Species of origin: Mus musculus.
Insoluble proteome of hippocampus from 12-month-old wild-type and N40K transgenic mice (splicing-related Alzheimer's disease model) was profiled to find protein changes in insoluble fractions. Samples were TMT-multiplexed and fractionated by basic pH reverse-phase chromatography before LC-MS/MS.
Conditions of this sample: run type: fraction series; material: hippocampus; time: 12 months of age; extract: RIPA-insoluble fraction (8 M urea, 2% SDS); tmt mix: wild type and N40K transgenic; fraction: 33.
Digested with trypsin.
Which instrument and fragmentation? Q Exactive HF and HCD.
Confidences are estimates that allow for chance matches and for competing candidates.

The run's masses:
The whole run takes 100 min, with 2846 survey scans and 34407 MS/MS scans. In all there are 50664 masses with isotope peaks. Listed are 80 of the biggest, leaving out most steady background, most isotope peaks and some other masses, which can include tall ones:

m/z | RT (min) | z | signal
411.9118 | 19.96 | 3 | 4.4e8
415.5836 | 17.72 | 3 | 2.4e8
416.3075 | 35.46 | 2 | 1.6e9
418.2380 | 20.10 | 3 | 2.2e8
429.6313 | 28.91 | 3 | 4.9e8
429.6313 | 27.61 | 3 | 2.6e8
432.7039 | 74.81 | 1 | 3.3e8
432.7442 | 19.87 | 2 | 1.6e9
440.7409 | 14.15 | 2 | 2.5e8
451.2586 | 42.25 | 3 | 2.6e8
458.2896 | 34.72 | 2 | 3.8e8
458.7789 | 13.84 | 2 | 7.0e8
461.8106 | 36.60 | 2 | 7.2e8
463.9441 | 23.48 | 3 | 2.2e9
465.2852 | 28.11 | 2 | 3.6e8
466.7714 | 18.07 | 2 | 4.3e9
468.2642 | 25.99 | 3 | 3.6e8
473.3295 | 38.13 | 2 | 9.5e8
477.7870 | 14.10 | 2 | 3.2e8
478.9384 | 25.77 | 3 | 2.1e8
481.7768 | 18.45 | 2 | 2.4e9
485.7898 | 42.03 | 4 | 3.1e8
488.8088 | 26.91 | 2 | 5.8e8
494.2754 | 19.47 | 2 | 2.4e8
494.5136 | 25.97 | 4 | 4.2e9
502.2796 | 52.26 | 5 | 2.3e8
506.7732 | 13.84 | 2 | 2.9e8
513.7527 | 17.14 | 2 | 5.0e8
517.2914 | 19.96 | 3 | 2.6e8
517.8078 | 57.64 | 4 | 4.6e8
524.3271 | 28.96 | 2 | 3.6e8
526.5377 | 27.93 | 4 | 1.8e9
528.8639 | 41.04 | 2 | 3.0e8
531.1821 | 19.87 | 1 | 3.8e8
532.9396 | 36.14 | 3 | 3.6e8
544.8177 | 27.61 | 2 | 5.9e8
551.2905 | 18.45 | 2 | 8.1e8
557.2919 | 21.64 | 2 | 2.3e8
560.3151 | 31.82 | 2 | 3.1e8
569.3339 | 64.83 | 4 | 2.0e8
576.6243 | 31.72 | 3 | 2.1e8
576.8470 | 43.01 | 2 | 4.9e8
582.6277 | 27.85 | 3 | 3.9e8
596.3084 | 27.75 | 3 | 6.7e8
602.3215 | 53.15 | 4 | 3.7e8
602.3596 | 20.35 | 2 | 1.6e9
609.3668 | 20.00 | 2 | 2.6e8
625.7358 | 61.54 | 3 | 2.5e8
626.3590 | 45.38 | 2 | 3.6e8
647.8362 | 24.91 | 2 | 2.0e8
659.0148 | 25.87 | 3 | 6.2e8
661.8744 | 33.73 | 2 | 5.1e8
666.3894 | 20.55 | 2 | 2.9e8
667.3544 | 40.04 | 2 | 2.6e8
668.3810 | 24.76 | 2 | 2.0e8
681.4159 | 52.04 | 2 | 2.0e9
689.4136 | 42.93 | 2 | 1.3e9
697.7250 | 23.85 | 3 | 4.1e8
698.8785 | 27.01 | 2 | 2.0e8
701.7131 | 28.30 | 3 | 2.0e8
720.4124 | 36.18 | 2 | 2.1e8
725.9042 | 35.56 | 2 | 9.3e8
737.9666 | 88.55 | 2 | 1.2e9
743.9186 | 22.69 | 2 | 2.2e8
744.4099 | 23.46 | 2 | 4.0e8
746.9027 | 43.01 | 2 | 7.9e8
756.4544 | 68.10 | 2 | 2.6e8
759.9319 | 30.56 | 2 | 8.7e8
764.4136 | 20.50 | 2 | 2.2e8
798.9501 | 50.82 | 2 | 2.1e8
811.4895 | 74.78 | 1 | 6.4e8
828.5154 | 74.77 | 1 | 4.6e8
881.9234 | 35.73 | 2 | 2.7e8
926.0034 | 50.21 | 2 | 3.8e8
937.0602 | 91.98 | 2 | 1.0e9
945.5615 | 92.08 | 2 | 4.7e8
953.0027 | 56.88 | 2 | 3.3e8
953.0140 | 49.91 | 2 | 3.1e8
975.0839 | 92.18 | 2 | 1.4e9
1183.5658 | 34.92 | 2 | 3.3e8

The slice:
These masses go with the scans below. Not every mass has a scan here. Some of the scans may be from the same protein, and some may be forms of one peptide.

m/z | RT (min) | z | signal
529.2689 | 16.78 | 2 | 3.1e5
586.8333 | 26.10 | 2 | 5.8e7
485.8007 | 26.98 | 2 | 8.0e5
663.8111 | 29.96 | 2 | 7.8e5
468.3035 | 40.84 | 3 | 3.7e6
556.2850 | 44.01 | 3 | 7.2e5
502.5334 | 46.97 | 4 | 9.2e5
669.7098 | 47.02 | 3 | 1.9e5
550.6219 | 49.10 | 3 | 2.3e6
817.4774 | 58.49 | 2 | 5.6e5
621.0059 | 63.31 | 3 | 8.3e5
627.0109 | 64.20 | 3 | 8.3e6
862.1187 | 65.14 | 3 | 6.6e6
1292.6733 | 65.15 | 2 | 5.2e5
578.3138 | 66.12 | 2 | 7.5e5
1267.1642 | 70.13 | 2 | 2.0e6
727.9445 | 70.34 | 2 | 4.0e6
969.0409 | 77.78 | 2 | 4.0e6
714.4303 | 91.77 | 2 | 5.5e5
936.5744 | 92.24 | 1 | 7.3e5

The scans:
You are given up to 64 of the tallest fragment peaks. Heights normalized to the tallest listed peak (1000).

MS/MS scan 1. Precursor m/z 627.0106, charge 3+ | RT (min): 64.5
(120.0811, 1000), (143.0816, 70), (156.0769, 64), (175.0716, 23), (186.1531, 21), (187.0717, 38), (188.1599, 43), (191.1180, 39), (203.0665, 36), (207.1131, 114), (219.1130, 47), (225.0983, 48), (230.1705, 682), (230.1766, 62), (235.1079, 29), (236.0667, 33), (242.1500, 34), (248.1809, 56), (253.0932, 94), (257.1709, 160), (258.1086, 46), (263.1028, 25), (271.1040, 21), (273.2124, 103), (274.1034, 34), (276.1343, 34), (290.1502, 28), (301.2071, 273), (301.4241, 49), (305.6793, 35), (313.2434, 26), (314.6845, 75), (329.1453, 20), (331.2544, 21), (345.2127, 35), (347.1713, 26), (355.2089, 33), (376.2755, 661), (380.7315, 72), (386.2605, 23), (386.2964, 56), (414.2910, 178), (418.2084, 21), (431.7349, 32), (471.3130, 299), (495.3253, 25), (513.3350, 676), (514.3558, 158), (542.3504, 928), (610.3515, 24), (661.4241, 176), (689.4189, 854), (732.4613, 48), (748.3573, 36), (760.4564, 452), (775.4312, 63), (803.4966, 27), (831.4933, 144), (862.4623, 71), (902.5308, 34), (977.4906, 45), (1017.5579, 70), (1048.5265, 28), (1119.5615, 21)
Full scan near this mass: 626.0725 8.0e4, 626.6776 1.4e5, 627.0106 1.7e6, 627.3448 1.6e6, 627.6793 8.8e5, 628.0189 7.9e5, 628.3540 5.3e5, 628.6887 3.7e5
Labelled peaks:
y1 +K(+229.16) 376.2755
y2 +H 513.3350
y2^2+ 257.1709
y3^2+ +D 314.6845
y4 +F 775.4312
y5 +S 862.4623
y5^2+ 431.7349
y6 +D 977.4906
y7 +A 1048.5265
y8 +A 1119.5615
b1 +(+229.16)-A 301.2071
b2 +I 414.2910
b3 +G 471.3130
b4 +A 542.3504
b5 +F 689.4189
b6 +A 760.4564
b7 +A 831.4933
b8 +A 902.5308
b9 +D 1017.5579
y2-H2O 495.3253
y3-H2O 610.3515
y3-H2O^2+ 305.6793
a1 273.2124
a2 386.2964
a4 514.3558
a5 661.4241
a6 732.4613
a7 803.4966
int(AA) 143.0816
int(DS-CO) 175.0716
int(AD) 187.0717
int(AF-CO) 191.1180
int(DS) 203.0665
int(SF-CO) 207.1131
int(AF) 219.1130
int(DH-CO) 225.0983
int(SF) 235.1079
int(IGA) 242.1500
int(DH) 253.0932
int(AAD) 258.1086
int(FD) 263.1028
int(ADS) 274.1034
int(GAF) 276.1343
int(AFA) 290.1502
int(AAAD) 329.1453
int(GAFA) 347.1713
immonium F 120.0811
whole tag 230.1705
Top candidate: (+229.16)-AIGAFAAADSFDHK(+229.16), confident
Source protein: Parvalbumin alpha (Pvalb, P32848)

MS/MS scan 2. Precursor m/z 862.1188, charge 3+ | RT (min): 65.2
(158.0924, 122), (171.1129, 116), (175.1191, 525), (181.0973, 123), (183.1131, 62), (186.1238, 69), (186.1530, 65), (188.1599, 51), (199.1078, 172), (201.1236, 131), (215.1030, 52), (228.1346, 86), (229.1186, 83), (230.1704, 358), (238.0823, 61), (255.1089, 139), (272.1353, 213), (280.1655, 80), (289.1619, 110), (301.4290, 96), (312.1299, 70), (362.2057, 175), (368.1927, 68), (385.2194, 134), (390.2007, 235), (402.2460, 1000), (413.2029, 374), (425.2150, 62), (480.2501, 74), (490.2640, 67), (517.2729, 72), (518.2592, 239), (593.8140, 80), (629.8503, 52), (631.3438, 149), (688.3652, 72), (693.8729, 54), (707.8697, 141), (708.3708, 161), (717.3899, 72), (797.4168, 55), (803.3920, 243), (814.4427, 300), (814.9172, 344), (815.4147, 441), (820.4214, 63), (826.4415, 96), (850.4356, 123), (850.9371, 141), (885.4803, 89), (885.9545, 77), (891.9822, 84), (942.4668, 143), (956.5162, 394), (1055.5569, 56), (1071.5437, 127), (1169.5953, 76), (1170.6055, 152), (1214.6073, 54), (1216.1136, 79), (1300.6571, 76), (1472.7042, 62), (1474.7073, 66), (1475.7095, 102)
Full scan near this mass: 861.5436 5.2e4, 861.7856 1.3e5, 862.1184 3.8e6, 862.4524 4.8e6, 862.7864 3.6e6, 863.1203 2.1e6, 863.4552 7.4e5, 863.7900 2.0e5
Labelled peaks:
y1 +R 175.1191
y2 +N 289.1619
y3 +L 402.2460
y4 +D 517.2729
y6 +TV 717.3899
y7 +P 814.4427
y8 +A 885.4803
y9 +A 956.5162
y10 +D 1071.5437
y11 +V 1170.6055
b1 +(+229.16)-C(+57.02) 390.2007
b2 +Q 518.2592
b3 +L 631.3438
b4 +G 688.3652
b5 +D 803.3920
b6^2+ +R 480.2501
b8^2+ +LN 593.8140
b10^2+ +VE 707.8697
b12^2+ +VD 814.9172
b13^2+ +A 850.4356
b14^2+ +A 885.9545
y1-NH3 158.0924
y2-NH3 272.1353
y3-NH3 385.2194
y7-NH3 797.4168
b6-NH3 942.4668
b7-NH3 1055.5569
b8-NH3 1169.5953
a1 362.2057
a2 490.2640
int(LG) 171.1129
int(PT-H2O) 181.0973
int(TV-H2O) 183.1131
int(PT) 199.1078
int(TV) 201.1236
int(VD) 215.1030
int(LN) 228.1346
int(VE) 229.1186
int(PTVD) 413.2029
whole tag 230.1704
b10^2+ isotope 708.3708
b12^2+ isotope 815.4147
b13^2+ isotope 850.9371
Top candidate: (+229.16)-C(+57.02)QLGDRLNVEVDAAPTVDLNR, confident
Source protein: Keratin, type I cuticular Ha1 (Krt31, Q61765) (or a close relative), a common contaminant

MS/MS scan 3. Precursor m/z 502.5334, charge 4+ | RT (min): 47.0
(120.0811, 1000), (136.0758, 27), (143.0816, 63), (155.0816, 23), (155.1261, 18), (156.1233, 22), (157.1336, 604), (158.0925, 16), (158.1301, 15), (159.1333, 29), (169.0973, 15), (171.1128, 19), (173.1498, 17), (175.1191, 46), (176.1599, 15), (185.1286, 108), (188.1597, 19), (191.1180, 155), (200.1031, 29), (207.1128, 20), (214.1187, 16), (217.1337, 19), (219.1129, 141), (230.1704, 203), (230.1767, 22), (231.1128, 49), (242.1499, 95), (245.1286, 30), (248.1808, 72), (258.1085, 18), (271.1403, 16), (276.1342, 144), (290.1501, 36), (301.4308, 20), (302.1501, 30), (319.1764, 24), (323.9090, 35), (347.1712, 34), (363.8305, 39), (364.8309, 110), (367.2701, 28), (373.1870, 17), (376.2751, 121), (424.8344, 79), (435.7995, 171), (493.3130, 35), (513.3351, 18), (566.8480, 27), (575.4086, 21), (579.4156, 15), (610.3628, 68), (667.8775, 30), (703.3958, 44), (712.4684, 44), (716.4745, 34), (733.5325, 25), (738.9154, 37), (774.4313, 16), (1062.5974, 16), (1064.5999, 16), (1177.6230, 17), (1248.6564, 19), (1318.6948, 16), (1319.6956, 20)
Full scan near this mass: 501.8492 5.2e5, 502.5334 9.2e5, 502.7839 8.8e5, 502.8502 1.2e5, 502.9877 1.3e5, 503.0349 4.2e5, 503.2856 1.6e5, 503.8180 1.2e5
Labelled peaks:
y1 +K(+229.16) 376.2751
y2 +K(+229.16) 733.5325
y2^2+ 367.2701
y3^2+ +H 435.7995
y4^2+ +D 493.3130
y5^2+ +F 566.8480
y6^2+ +S 610.3628
y7^2+ +D 667.8775
y8^2+ +A 703.3958
y9^2+ +A 738.9154
y10^2+ +A 774.4313
b2 +AI 185.1286
b3 +G 242.1499
a2 157.1336
int(AA) 143.0816
int(IG) 171.1128
int(AF-CO) 191.1180
int(AAA) 214.1187
int(AF) 219.1129
int(AAD) 258.1085
int(GAF) 276.1342
int(AFA) 290.1501
int(GAFA) 347.1712
immonium F 120.0811
whole tag 230.1704
Top candidate: AIGAFAAADSFDHK(+229.16)K(+229.16), confident
Source protein: Parvalbumin alpha (Pvalb, P32848)

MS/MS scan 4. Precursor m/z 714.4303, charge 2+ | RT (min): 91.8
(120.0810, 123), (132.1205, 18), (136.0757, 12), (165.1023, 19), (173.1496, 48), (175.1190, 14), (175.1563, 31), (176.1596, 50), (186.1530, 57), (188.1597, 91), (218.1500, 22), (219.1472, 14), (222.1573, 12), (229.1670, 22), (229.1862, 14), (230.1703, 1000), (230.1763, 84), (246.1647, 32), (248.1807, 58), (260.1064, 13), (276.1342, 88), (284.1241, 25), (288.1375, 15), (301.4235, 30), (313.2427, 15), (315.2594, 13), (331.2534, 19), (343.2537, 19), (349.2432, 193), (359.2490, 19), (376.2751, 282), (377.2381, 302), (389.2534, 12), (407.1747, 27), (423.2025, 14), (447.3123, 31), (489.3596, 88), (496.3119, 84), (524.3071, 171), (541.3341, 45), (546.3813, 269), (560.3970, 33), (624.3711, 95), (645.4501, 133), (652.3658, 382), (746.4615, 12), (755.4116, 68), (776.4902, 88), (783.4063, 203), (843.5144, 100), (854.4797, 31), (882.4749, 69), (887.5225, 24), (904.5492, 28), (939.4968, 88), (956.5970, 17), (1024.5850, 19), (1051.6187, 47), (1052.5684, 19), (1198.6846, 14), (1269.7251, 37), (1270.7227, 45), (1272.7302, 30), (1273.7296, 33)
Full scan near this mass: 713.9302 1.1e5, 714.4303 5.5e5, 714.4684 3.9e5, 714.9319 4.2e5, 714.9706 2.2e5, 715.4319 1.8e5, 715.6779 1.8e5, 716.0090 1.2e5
Labelled peaks:
y1 +K(+229.16) 376.2751
y2 +L 489.3596
y3 +G 546.3813
y4 +V 645.4501
y5 +M 776.4902
y6 +Q 904.5492
y7 +F 1051.6187
b1 +(+229.16)-F 377.2381
b2 +F 524.3071
b3 +Q 652.3658
b4 +M 783.4063
b5 +V 882.4749
b6 +G 939.4968
y1-NH3 359.2490
y6-NH3 887.5225
a1 349.2432
a2 496.3119
a3 624.3711
a4 755.4116
a5 854.4797
int(QM) 260.1064
int(FQ) 276.1342
int(MVG) 288.1375
int(FQM) 407.1747
immonium F 120.0810
whole tag 230.1703
Top candidate: (+229.16)-FFQMVGLK(+229.16), confident
Source protein: Parvalbumin alpha (Pvalb, P32848)

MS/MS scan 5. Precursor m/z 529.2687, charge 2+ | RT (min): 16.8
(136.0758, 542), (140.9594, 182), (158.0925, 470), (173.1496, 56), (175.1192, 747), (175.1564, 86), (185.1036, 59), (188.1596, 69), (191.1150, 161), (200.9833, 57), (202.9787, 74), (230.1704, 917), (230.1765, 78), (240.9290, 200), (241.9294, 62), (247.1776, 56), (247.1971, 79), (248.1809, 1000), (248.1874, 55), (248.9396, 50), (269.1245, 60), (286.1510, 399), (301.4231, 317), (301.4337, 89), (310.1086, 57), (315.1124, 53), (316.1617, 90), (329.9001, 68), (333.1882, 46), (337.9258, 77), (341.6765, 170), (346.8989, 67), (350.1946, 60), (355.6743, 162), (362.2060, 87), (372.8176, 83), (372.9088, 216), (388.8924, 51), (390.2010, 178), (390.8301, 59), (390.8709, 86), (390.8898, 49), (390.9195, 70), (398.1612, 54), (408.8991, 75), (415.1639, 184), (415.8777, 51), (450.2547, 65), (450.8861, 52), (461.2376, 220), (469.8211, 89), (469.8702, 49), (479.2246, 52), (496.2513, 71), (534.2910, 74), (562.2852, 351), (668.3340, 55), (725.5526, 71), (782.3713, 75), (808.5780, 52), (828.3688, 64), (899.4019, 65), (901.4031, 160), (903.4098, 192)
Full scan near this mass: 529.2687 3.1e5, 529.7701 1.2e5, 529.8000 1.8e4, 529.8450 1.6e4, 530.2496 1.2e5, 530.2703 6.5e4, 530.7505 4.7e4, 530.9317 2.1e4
Labelled peaks:
y1 +R 175.1192
y3 +GT 333.1882
y4 +Y 496.2513
y6 +AT 668.3340
b1 +(+229.16)-C(+57.02) 390.2010
b2 +A 461.2376
b3 +T 562.2852
b5 +YG 782.3713
y1-NH3 158.0925
y3-NH3 316.1617
y4-NH3 479.2246
a1 362.2060
a3 534.2910
immonium Y 136.0758
whole tag 230.1704
Top candidate: (+229.16)-C(+57.02)ATYGTR, confident
Source protein: Transport and Golgi organization 2 homolog (Tango2, P54797)

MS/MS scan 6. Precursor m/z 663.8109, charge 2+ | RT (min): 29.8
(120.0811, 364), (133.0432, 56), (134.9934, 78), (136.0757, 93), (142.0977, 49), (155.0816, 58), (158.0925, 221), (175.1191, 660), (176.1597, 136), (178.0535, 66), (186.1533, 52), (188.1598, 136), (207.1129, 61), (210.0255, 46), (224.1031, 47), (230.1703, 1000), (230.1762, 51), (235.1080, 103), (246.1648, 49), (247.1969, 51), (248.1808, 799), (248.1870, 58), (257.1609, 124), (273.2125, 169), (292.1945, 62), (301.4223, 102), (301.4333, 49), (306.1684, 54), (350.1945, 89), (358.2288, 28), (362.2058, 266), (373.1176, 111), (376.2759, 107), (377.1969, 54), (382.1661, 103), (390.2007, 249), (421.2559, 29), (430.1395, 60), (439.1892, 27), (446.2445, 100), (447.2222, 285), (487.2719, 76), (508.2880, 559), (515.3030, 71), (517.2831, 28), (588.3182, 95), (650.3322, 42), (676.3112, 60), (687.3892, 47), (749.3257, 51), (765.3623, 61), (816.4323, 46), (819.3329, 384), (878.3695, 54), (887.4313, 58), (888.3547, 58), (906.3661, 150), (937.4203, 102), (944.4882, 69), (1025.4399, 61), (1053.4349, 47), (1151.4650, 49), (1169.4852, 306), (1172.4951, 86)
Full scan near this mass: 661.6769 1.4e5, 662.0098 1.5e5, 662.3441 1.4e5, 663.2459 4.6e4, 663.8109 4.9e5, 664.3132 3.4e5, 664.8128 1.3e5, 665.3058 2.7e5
Labelled peaks:
y1 +R 175.1191
y3 +FV 421.2559
y4 +S 508.2880
y8 937.4203
b1 +(+229.16)-C(+57.02) 390.2007
b2 +G 447.2222
b5 +PC(+57.02)N(+0.98) 819.3329
b6 +S 906.3661
b7 +F 1053.4349
y1-NH3 158.0925
y2-NH3 257.1609
b6-H2O 888.3547
a1 362.2058
a6 878.3695
a7 1025.4399
int(PC(+57.02)N(+0.98)) 373.1176
int(GPC(+57.02)N(+0.98)) 430.1395
immonium F 120.0811
immonium C(cam) 133.0432
whole tag 230.1703
Top candidate: (+229.16)-C(+57.02)GPC(+57.02)N(+0.98)SFVR, confident
Source protein: Keratin, type I cuticular Ha1 (Krt31, Q61765) (or a close relative), a common contaminant

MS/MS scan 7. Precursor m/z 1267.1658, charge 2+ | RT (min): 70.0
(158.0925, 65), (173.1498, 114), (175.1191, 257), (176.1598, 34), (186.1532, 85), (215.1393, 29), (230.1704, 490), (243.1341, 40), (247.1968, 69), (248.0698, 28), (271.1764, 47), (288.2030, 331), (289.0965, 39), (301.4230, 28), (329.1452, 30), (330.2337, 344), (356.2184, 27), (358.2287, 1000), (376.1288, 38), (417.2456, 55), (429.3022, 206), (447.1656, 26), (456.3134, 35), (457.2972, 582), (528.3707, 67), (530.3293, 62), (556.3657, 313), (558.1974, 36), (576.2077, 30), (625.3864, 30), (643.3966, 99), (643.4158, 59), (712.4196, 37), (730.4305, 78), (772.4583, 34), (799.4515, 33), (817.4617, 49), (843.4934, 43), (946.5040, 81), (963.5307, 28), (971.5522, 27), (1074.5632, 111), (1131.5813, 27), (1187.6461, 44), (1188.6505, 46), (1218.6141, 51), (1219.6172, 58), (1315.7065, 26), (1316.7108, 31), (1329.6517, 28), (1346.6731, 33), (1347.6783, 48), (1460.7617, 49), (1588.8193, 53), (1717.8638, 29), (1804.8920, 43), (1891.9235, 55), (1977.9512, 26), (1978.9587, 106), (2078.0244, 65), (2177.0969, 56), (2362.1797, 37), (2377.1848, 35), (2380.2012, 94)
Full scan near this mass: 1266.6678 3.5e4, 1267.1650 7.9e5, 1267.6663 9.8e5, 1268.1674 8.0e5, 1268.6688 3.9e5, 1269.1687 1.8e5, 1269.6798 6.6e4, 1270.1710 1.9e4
Labelled peaks:
y1 +R 175.1191
y2 +L 288.2030
y3 +E 417.2456
y4 +I 530.3293
y5 +I 643.4158
y6 +E 772.4583
y7 +A 843.4934
y8 +Q 971.5522
y9 +C(+57.02) 1131.5813
y10 +S 1218.6141
y11 +Q 1346.6731
y17 1977.9512
b1 +(+229.16)-Q 358.2287
b2 +V 457.2972
b3 +V 556.3657
b4 +S 643.3966
b5 +S 730.4305
b6 +S 817.4617
b7 +E 946.5040
b8 +Q 1074.5632
b9 +L 1187.6461
b10 +Q 1315.7065
y1-NH3 158.0925
y2-NH3 271.1764
y11-NH3 1329.6517
b4-H2O 625.3864
b5-H2O 712.4196
b6-H2O 799.4515
a1 330.2337
a2 429.3022
a3 528.3707
int(EI-CO) 215.1393
int(EI) 243.1341
int(SC(+57.02)) 248.0698
int(C(+57.02)Q) 289.0965
int(QAE) 329.1452
int(EII) 356.2184
int(QSC(+57.02)) 376.1288
int(SC(+57.02)QA) 447.1656
whole tag 230.1704
b9 isotope 1188.6505
y10 isotope 1219.6172
b10 isotope 1316.7108
y11 isotope 1347.6783
Top candidate: (+229.16)-QVVSSSEQLQSC(+57.02)QAEIIELR, confident
Source protein: Keratin, type I cuticular Ha1 (Krt31, Q61765) (or a close relative), a common contaminant

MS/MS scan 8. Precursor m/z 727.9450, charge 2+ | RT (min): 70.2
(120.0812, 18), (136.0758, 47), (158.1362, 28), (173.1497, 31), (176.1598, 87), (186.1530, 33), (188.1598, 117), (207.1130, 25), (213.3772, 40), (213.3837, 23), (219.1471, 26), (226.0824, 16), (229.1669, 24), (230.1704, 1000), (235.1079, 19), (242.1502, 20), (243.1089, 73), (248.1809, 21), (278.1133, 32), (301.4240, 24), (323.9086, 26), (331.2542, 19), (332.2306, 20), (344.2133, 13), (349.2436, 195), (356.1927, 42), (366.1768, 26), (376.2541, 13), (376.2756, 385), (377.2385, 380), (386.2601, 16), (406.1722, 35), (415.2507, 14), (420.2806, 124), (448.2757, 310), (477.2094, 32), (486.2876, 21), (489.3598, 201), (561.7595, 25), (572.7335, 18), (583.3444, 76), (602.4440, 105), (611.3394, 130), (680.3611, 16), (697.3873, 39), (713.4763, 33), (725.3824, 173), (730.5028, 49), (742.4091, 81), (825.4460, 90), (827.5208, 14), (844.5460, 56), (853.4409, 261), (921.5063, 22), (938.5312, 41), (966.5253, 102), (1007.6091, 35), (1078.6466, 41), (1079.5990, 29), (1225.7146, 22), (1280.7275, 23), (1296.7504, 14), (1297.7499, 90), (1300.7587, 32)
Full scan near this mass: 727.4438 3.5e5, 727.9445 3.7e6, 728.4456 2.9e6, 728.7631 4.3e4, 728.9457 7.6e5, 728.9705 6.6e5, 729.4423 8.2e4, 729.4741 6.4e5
Labelled peaks:
y1 +K(+229.16) 376.2756
y2 +I 489.3598
y3 +L 602.4440
y4 +Q 730.5028
y5 +N 844.5460
y6 +Y 1007.6091
y7 +A 1078.6466
b1 +(+229.16)-F 377.2385
b2 +A 448.2757
b3 +Y 611.3394
b4 +N 725.3824
b5 +Q 853.4409
b6 +L 966.5253
b7 +I 1079.5990
y4-NH3 713.4763
y5-NH3 827.5208
a1 349.2436
a2 420.2806
a3 583.3444
a4 697.3873
a5 825.4460
a6 938.5312
int(AY-CO) 207.1130
int(AY) 235.1079
int(QL) 242.1502
int(NQ) 243.1089
int(YN) 278.1133
int(NQL) 356.1927
int(YNQ) 406.1722
int(AYNQ) 477.2094
immonium F 120.0812
immonium Y 136.0758
whole tag 230.1704
Top candidate: (+229.16)-FAYNQLIK(+229.16), confident
Source protein: Collagen alpha-2(VI) chain (Col6a2, Q02788)

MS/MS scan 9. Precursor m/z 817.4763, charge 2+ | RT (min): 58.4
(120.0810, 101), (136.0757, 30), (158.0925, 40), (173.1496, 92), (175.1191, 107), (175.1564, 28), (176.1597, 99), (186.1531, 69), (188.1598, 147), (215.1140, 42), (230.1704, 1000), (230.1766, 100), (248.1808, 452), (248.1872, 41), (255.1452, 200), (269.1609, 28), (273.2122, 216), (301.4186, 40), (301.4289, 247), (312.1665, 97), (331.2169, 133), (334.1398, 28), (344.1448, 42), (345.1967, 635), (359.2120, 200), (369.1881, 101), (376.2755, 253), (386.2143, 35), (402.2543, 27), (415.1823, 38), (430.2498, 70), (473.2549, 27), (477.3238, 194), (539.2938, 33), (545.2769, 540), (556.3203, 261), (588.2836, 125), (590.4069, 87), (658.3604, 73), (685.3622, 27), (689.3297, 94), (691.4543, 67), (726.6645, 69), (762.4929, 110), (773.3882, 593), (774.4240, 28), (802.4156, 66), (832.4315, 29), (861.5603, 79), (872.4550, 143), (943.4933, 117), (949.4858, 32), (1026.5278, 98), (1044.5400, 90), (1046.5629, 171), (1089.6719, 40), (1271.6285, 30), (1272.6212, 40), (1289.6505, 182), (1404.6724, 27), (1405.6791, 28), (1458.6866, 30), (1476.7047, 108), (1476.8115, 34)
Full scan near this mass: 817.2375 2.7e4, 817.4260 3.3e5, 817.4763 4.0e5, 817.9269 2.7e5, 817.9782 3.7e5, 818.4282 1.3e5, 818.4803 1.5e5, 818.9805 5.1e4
Labelled peaks:
y1 +K(+229.16) 376.2755
y2 +T 477.3238
y3 +I 590.4069
y4 +T 691.4543
y5 +A 762.4929
y6 +V 861.5603
y8 +LD 1089.6719
b1 +(+229.16)-E 359.2120
b2 +A 430.2498
b3 +D 545.2769
b4 +L 658.3604
b5 +D 773.3882
b6 +V 872.4550
b7 +A 943.4933
b8 +T 1044.5400
b8-H2O 1026.5278
a1 331.2169
a2 402.2543
int(DLD) 344.1448
int(ADLD) 415.1823
whole tag 230.1704
Top candidate: (+229.16)-EADLDVATITK(+229.16), confident
Source protein: Nuclear pore complex protein Nup107 (Nup107, Q8BH74)

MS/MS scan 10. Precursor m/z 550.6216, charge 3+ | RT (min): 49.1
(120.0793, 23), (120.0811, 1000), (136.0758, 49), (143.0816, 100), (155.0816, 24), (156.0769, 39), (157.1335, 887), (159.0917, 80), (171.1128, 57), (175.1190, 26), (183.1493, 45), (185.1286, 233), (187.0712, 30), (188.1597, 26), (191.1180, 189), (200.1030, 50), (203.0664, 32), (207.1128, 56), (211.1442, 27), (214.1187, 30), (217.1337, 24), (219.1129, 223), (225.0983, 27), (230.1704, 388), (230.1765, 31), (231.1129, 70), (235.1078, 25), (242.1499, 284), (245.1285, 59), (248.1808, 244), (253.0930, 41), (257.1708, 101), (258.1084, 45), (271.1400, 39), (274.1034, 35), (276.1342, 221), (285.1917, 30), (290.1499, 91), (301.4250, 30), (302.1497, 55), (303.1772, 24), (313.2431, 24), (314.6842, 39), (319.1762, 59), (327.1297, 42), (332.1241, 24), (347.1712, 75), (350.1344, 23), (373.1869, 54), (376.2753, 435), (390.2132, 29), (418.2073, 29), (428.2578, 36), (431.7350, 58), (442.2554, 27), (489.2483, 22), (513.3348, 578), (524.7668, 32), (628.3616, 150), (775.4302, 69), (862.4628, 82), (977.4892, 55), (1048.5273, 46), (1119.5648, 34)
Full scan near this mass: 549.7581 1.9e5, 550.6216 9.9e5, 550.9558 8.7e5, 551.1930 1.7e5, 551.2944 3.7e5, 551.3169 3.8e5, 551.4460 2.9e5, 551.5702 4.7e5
Against scan 1, the neutral mass is about 229.17 Da lighter. Recurring here: scan 1's y2^2+, y3^2+, y4, y5, y5^2+, y6, y7 and y8. Moved by the same mass: scan 1's b2 to 185.1286, b3 to 242.1499.
Labelled peaks:
y1 +K(+229.16) 376.2753
y2 +H 513.3348
y2^2+ 257.1708
y3 +D 628.3616
y3^2+ 314.6842
y4 +F 775.4302
y5 +S 862.4628
y5^2+ 431.7350
y6 +D 977.4892
y6^2+ 489.2483
y7 +A 1048.5273
y7^2+ 524.7668
y8 +A 1119.5648
b2 +AI 185.1286
b3 +G 242.1499
a2 157.1335
int(AA) 143.0816
int(IG) 171.1128
int(AD) 187.0712
int(AF-CO) 191.1180
int(DS) 203.0664
int(SF-CO) 207.1128
int(AAA) 214.1187
int(AF) 219.1129
int(DH-CO) 225.0983
int(SF) 235.1078
int(DH) 253.0930
int(AAD) 258.1084
int(ADS) 274.1034
int(GAF) 276.1342
int(AFA) 290.1499
int(DSF-H2O) 332.1241
int(GAFA) 347.1712
int(DSF) 350.1344
immonium F 120.0811
whole tag 230.1704
Top candidate: AIGAFAAADSFDHK(+229.16), confident
Source protein: Parvalbumin alpha (Pvalb, P32848)

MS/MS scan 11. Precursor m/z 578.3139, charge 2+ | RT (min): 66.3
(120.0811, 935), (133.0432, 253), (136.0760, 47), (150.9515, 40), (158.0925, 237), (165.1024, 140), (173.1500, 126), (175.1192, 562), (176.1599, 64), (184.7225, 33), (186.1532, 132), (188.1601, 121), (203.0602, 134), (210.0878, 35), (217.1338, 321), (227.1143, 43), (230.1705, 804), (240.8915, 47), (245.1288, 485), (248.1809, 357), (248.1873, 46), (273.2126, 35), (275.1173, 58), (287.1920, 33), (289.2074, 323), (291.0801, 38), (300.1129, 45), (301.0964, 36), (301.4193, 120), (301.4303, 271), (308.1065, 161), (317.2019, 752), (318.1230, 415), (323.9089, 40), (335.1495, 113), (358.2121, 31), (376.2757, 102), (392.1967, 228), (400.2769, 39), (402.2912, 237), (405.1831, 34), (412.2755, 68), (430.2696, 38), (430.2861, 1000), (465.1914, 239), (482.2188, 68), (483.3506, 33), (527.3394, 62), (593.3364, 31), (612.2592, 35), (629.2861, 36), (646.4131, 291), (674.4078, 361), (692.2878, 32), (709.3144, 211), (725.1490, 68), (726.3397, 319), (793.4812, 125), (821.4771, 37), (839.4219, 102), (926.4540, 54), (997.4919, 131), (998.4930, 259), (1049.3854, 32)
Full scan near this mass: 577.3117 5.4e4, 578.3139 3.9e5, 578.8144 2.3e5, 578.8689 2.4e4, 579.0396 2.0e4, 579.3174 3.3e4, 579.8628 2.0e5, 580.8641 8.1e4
Labelled peaks:
y1 +R 175.1192
y2 +C(+57.02) 335.1495
y3 +F 482.2188
y4 +F 629.2861
y5 +P 726.3397
y6 +L 839.4219
b1 +(+229.16)-S 317.2019
b2 +L 430.2861
b3 +P 527.3394
b4 +F 674.4078
b5 +F 821.4771
y1-NH3 158.0925
y2-NH3 318.1230
y3-NH3 465.1914
y4-NH3 612.2592
y5-NH3 709.3144
b2-H2O 412.2755
a1 289.2074
a2 402.2912
a4 646.4131
a5 793.4812
int(PF-CO) 217.1338
int(PF) 245.1288
int(FC(+57.02)) 308.1065
int(LPF) 358.2121
int(PFF) 392.1967
immonium F 120.0811
immonium C(cam) 133.0432
whole tag 230.1705
Top candidate: (+229.16)-SLPFFC(+57.02)R, confident
Source protein: Riboflavin kinase (Rfk, Q8CFV9)

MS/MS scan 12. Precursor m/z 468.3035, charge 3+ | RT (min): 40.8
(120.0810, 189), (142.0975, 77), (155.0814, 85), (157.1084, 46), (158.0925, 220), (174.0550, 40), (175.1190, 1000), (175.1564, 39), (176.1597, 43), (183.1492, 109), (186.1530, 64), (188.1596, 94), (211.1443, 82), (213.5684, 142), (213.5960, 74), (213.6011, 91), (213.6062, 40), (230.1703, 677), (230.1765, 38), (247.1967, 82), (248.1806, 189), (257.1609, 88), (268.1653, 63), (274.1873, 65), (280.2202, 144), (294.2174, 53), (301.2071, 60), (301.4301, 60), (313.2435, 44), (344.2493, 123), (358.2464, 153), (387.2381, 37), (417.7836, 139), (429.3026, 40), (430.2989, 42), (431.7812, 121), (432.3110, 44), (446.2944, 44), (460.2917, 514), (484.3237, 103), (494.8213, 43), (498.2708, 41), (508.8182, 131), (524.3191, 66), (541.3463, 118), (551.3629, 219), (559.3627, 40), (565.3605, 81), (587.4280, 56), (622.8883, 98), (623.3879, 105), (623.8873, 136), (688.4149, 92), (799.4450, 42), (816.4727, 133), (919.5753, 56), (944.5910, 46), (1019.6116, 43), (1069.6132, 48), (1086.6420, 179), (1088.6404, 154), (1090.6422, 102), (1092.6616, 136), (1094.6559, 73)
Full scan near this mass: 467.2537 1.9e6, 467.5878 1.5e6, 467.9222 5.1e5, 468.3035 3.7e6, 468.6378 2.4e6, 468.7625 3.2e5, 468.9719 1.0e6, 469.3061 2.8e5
Labelled peaks:
y1 +R 175.1190
y2 +V 274.1873
y4 +PL 484.3237
y5 +G 541.3463
y6 +F 688.4149
y7 +Q 816.4727
b1 +(+229.16)-K(+229.16) 587.4280
b1^2+ 294.2174
b2^2+ +Q 358.2464
b3^2+ +F 431.7812
b4 +G 919.5753
b4^2+ 460.2917
b5^2+ +P 508.8182
b6^2+ +L 565.3605
y1-H2O 157.1084
y1-NH3 158.0925
y2-NH3 257.1609
y5-NH3 524.3191
y7-NH3 799.4450
int(GP) 155.0814
int(PL-CO) 183.1492
int(PL) 211.1443
int(GPL) 268.1653
immonium F 120.0810
whole tag 230.1703
Top candidate: (+229.16)-K(+229.16)QFGPLVR, confident
Source protein: V-type proton ATPase subunit C 1 (Atp6v1c1, Q9Z1G3)

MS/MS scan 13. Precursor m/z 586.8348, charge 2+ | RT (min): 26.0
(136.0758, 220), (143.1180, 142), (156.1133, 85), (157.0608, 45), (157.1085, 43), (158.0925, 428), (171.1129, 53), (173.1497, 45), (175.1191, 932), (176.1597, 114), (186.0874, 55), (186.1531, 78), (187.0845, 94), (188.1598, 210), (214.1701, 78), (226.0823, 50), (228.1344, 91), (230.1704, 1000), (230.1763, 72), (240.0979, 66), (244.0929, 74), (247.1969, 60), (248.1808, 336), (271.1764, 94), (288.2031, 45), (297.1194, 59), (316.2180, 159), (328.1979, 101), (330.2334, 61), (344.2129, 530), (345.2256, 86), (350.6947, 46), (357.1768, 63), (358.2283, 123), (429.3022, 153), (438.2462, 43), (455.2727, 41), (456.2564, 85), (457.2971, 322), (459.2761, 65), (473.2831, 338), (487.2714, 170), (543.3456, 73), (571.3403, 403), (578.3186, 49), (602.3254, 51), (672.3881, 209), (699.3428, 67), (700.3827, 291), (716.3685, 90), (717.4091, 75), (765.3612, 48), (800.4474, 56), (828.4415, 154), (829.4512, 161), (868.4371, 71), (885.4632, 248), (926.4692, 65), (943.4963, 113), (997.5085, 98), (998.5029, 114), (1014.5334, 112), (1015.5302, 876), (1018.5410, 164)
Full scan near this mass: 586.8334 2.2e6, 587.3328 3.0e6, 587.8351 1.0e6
Labelled peaks:
y1 +R 175.1191
y2 +L 288.2031
y3 +G 345.2256
y4 +Q 473.2831
y5 +E 602.3254
y6 +N 716.3685
y7 +L 829.4512
b1 +(+229.16)-N 344.2129
b2 +L 457.2971
b3 +N 571.3403
b4 +E 700.3827
b5 +Q 828.4415
b6 +G 885.4632
y1-H2O 157.1085
y1-NH3 158.0925
y2-NH3 271.1764
y3-NH3 328.1979
y4-H2O 455.2727
y4-NH3 456.2564
y6-NH3 699.3428
b6-NH3 868.4371
a1 316.2180
a2 429.3022
a3 543.3456
a4 672.3881
a5 800.4474
precursor-NH3^2+ 578.3186
int(GL-CO) 143.1180
int(GL) 171.1129
int(QG) 186.0874
int(NE-H2O) 226.0823
int(LN) 228.1344
int(NE) 244.0929
int(LNE) 357.1768
whole tag 230.1704
Top candidate: (+229.16)-NLNEQGLR, confident
Source protein: Collagen alpha-2(VI) chain (Col6a2, Q02788)

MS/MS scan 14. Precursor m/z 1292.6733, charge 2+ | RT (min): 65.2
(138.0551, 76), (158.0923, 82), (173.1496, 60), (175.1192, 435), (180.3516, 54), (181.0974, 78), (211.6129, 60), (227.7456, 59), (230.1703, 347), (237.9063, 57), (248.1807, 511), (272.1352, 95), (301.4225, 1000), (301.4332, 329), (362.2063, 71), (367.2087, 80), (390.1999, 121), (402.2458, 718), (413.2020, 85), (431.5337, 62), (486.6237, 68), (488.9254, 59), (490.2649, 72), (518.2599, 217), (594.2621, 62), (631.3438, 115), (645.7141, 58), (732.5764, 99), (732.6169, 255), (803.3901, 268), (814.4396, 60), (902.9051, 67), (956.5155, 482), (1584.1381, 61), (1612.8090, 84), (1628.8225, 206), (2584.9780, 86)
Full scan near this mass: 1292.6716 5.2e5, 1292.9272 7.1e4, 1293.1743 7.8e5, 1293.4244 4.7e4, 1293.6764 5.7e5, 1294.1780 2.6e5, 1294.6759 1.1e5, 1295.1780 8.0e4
The same neutral mass as scan 2, at another charge and at about the same time. Shared peaks include scan 2's b1, b2, b3, b5, y1, y3, y7 and y9.
Labelled peaks:
y1 +R 175.1192
y3 +LN 402.2458
y7 814.4396
y9 +AA 956.5155
b1 +(+229.16)-C(+57.02) 390.1999
b2 +Q 518.2599
b3 +L 631.3438
b5 +GD 803.3901
b12 1628.8225
y1-NH3 158.0923
y2-NH3 272.1352
a1 362.2063
a2 490.2649
int(PTVD) 413.2020
whole tag 230.1703
Top candidate: (+229.16)-C(+57.02)QLGDRLNVEVDAAPTVDLNR, probable
Source protein: Keratin, type I cuticular Ha1 (Krt31, Q61765) (or a close relative), a common contaminant

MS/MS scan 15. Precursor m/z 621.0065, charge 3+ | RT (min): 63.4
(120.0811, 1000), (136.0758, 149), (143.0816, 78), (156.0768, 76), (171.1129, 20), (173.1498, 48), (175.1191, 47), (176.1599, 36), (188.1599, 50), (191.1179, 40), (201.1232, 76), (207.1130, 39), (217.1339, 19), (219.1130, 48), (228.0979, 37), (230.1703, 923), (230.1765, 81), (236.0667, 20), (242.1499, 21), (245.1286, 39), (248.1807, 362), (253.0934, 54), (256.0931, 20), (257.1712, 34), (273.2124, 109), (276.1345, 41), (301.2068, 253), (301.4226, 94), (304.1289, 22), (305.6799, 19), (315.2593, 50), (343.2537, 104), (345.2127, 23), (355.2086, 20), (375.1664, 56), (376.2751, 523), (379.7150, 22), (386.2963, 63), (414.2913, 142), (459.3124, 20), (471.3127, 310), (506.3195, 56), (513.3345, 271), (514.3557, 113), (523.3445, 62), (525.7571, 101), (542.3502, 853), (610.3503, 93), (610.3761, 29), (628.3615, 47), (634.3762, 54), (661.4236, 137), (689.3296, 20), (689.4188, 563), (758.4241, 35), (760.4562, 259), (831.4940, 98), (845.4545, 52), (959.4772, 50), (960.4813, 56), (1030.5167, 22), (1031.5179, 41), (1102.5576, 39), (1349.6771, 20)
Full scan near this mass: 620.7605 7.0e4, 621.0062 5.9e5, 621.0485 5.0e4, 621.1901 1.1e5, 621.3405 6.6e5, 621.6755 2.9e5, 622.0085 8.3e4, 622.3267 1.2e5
Labelled peaks:
y1 +K(+229.16) 376.2751
y2 +H 513.3345
y2^2+ 257.1712
y3 +D 628.3615
y6 +D(-18.01)SF 959.4772
y7 +A 1030.5167
b1 +(+229.16)-A 301.2068
b2 +I 414.2913
b3 +G 471.3127
b4 +A 542.3502
b5 +F 689.4188
b6 +A 760.4562
b7 +A 831.4940
y3-H2O 610.3503
y3-H2O^2+ 305.6799
a1 273.2124
a2 386.2963
a4 514.3557
a5 661.4236
int(AA) 143.0816
int(IG) 171.1129
int(AF-CO) 191.1179
int(AF) 219.1130
int(IGA) 242.1499
int(DH) 253.0934
int(AD(-18.01)S) 256.0931
int(GAF) 276.1345
immonium F 120.0811
whole tag 230.1703
y6 isotope 960.4813
Top candidate: (+229.16)-AIGAFAAAD(-18.01)SFDHK(+229.16), possible; (+229.16)-AIGAFAAADSFD(-18.01)HK(+229.16), unlikely; (+229.16)-AIGAFAAADS(-18.01)FDHK(+229.16), unlikely
The doubt is over which residue is modified.
Source protein: Parvalbumin alpha (Pvalb, P32848)

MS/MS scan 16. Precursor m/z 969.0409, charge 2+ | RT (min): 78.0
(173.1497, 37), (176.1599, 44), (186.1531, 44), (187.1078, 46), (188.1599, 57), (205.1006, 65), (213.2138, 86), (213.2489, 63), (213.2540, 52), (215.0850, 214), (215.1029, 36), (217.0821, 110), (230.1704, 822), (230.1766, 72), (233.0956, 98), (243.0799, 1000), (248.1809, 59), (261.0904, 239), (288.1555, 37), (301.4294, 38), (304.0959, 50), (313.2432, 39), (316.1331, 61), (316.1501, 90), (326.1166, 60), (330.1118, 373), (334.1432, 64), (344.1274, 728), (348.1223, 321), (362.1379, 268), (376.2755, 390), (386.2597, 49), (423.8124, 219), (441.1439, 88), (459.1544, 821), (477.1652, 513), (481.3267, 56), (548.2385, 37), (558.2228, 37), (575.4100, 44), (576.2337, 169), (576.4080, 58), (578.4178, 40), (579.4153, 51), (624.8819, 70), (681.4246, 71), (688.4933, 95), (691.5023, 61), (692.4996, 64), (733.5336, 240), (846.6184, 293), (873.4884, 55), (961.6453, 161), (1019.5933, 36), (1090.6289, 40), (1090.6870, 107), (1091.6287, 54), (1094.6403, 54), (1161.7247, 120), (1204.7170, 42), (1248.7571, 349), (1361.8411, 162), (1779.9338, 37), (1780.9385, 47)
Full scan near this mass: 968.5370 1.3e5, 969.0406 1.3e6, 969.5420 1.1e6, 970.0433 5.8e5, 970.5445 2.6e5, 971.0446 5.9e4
Labelled peaks:
y1 +K(+229.16) 376.2755
y2 +K(+229.16) 733.5336
y3 +I 846.6184
y4 +D 961.6453
y5 +E 1090.6870
y6 +A 1161.7247
y7 +S 1248.7571
y7^2+ 624.8819
y8 +L 1361.8411
y8^2+ 681.4246
b2 +(+42.01)-SM 261.0904
b3 +T 362.1379
b4 +D 477.1652
b5 +V 576.2337
b2-H2O 243.0799
b3-H2O 344.1274
b4-H2O 459.1544
b5-H2O 558.2228
a2 233.0956
a3 334.1432
a5 548.2385
int(DV-CO) 187.1078
int(DV) 215.1029
int(TD) 217.0821
int(TDV) 316.1501
int(MTD-H2O) 330.1118
int(MTD) 348.1223
whole tag 230.1704
Top candidate: (+42.01)-SMTDVLSAEDIK(+229.16)K(+229.16), confident
Source protein: Parvalbumin alpha (Pvalb, P32848)

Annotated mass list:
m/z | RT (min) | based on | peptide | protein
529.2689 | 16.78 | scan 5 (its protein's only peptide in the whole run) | (+229.16)-C(+57.02)ATYGTR | Tango2 (rests on one peptide)
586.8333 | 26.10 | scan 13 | (+229.16)-NLNEQGLR | Col6a2
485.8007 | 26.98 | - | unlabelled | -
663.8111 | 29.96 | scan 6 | (+229.16)-C(+57.02)GPC(+57.02)N(+0.98)SFVR | Krt31 (or a close relative), a contaminant
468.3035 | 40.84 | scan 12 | (+229.16)-K(+229.16)QFGPLVR | Atp6v1c1
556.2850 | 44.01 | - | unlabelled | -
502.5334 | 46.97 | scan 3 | AIGAFAAADSFDHK(+229.16)K(+229.16) | Pvalb
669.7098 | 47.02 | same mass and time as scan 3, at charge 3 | AIGAFAAADSFDHK(+229.16)K(+229.16) | Pvalb
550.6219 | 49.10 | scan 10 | AIGAFAAADSFDHK(+229.16) | Pvalb
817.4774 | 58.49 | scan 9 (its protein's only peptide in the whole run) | (+229.16)-EADLDVATITK(+229.16) | Nup107 (rests on one peptide)
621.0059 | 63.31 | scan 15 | (+229.16)-AIGAFAAAD(-18.01)SFDHK(+229.16) (site uncertain) | Pvalb
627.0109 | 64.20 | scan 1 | (+229.16)-AIGAFAAADSFDHK(+229.16) | Pvalb
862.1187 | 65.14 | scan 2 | (+229.16)-C(+57.02)QLGDRLNVEVDAAPTVDLNR | Krt31 (or a close relative), a contaminant
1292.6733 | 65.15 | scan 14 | (+229.16)-C(+57.02)QLGDRLNVEVDAAPTVDLNR | Krt31 (or a close relative), a contaminant
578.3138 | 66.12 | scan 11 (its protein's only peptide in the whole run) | (+229.16)-SLPFFC(+57.02)R | Rfk (rests on one peptide)
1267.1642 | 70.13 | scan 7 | (+229.16)-QVVSSSEQLQSC(+57.02)QAEIIELR | Krt31 (or a close relative), a contaminant
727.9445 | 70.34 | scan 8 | (+229.16)-FAYNQLIK(+229.16) | Col6a2
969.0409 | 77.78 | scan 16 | (+42.01)-SMTDVLSAEDIK(+229.16)K(+229.16) | Pvalb
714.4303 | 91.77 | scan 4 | (+229.16)-FFQMVGLK(+229.16) | Pvalb
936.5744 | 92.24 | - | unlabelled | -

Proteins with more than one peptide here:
- Scans 1, 3, 4, 10, 15 and 16: 4 peptides of Parvalbumin alpha (Pvalb, P32848). These scans cover residues 2-37 of its 110 residues.
- Scans 2, 6, 7 and 14: 3 peptides of Keratin, type I cuticular Ha1 (Krt31, Q61765), a common contaminant. These scans cover residues 203-223, 257-276 and 408-416 of its 416 residues. 2 of the peptides could also come from a close relative.
- Scans 8 and 13: 2 peptides of Collagen alpha-2(VI) chain (Col6a2, Q02788). These scans cover residues 210-217 and 724-731 of its 1034 residues.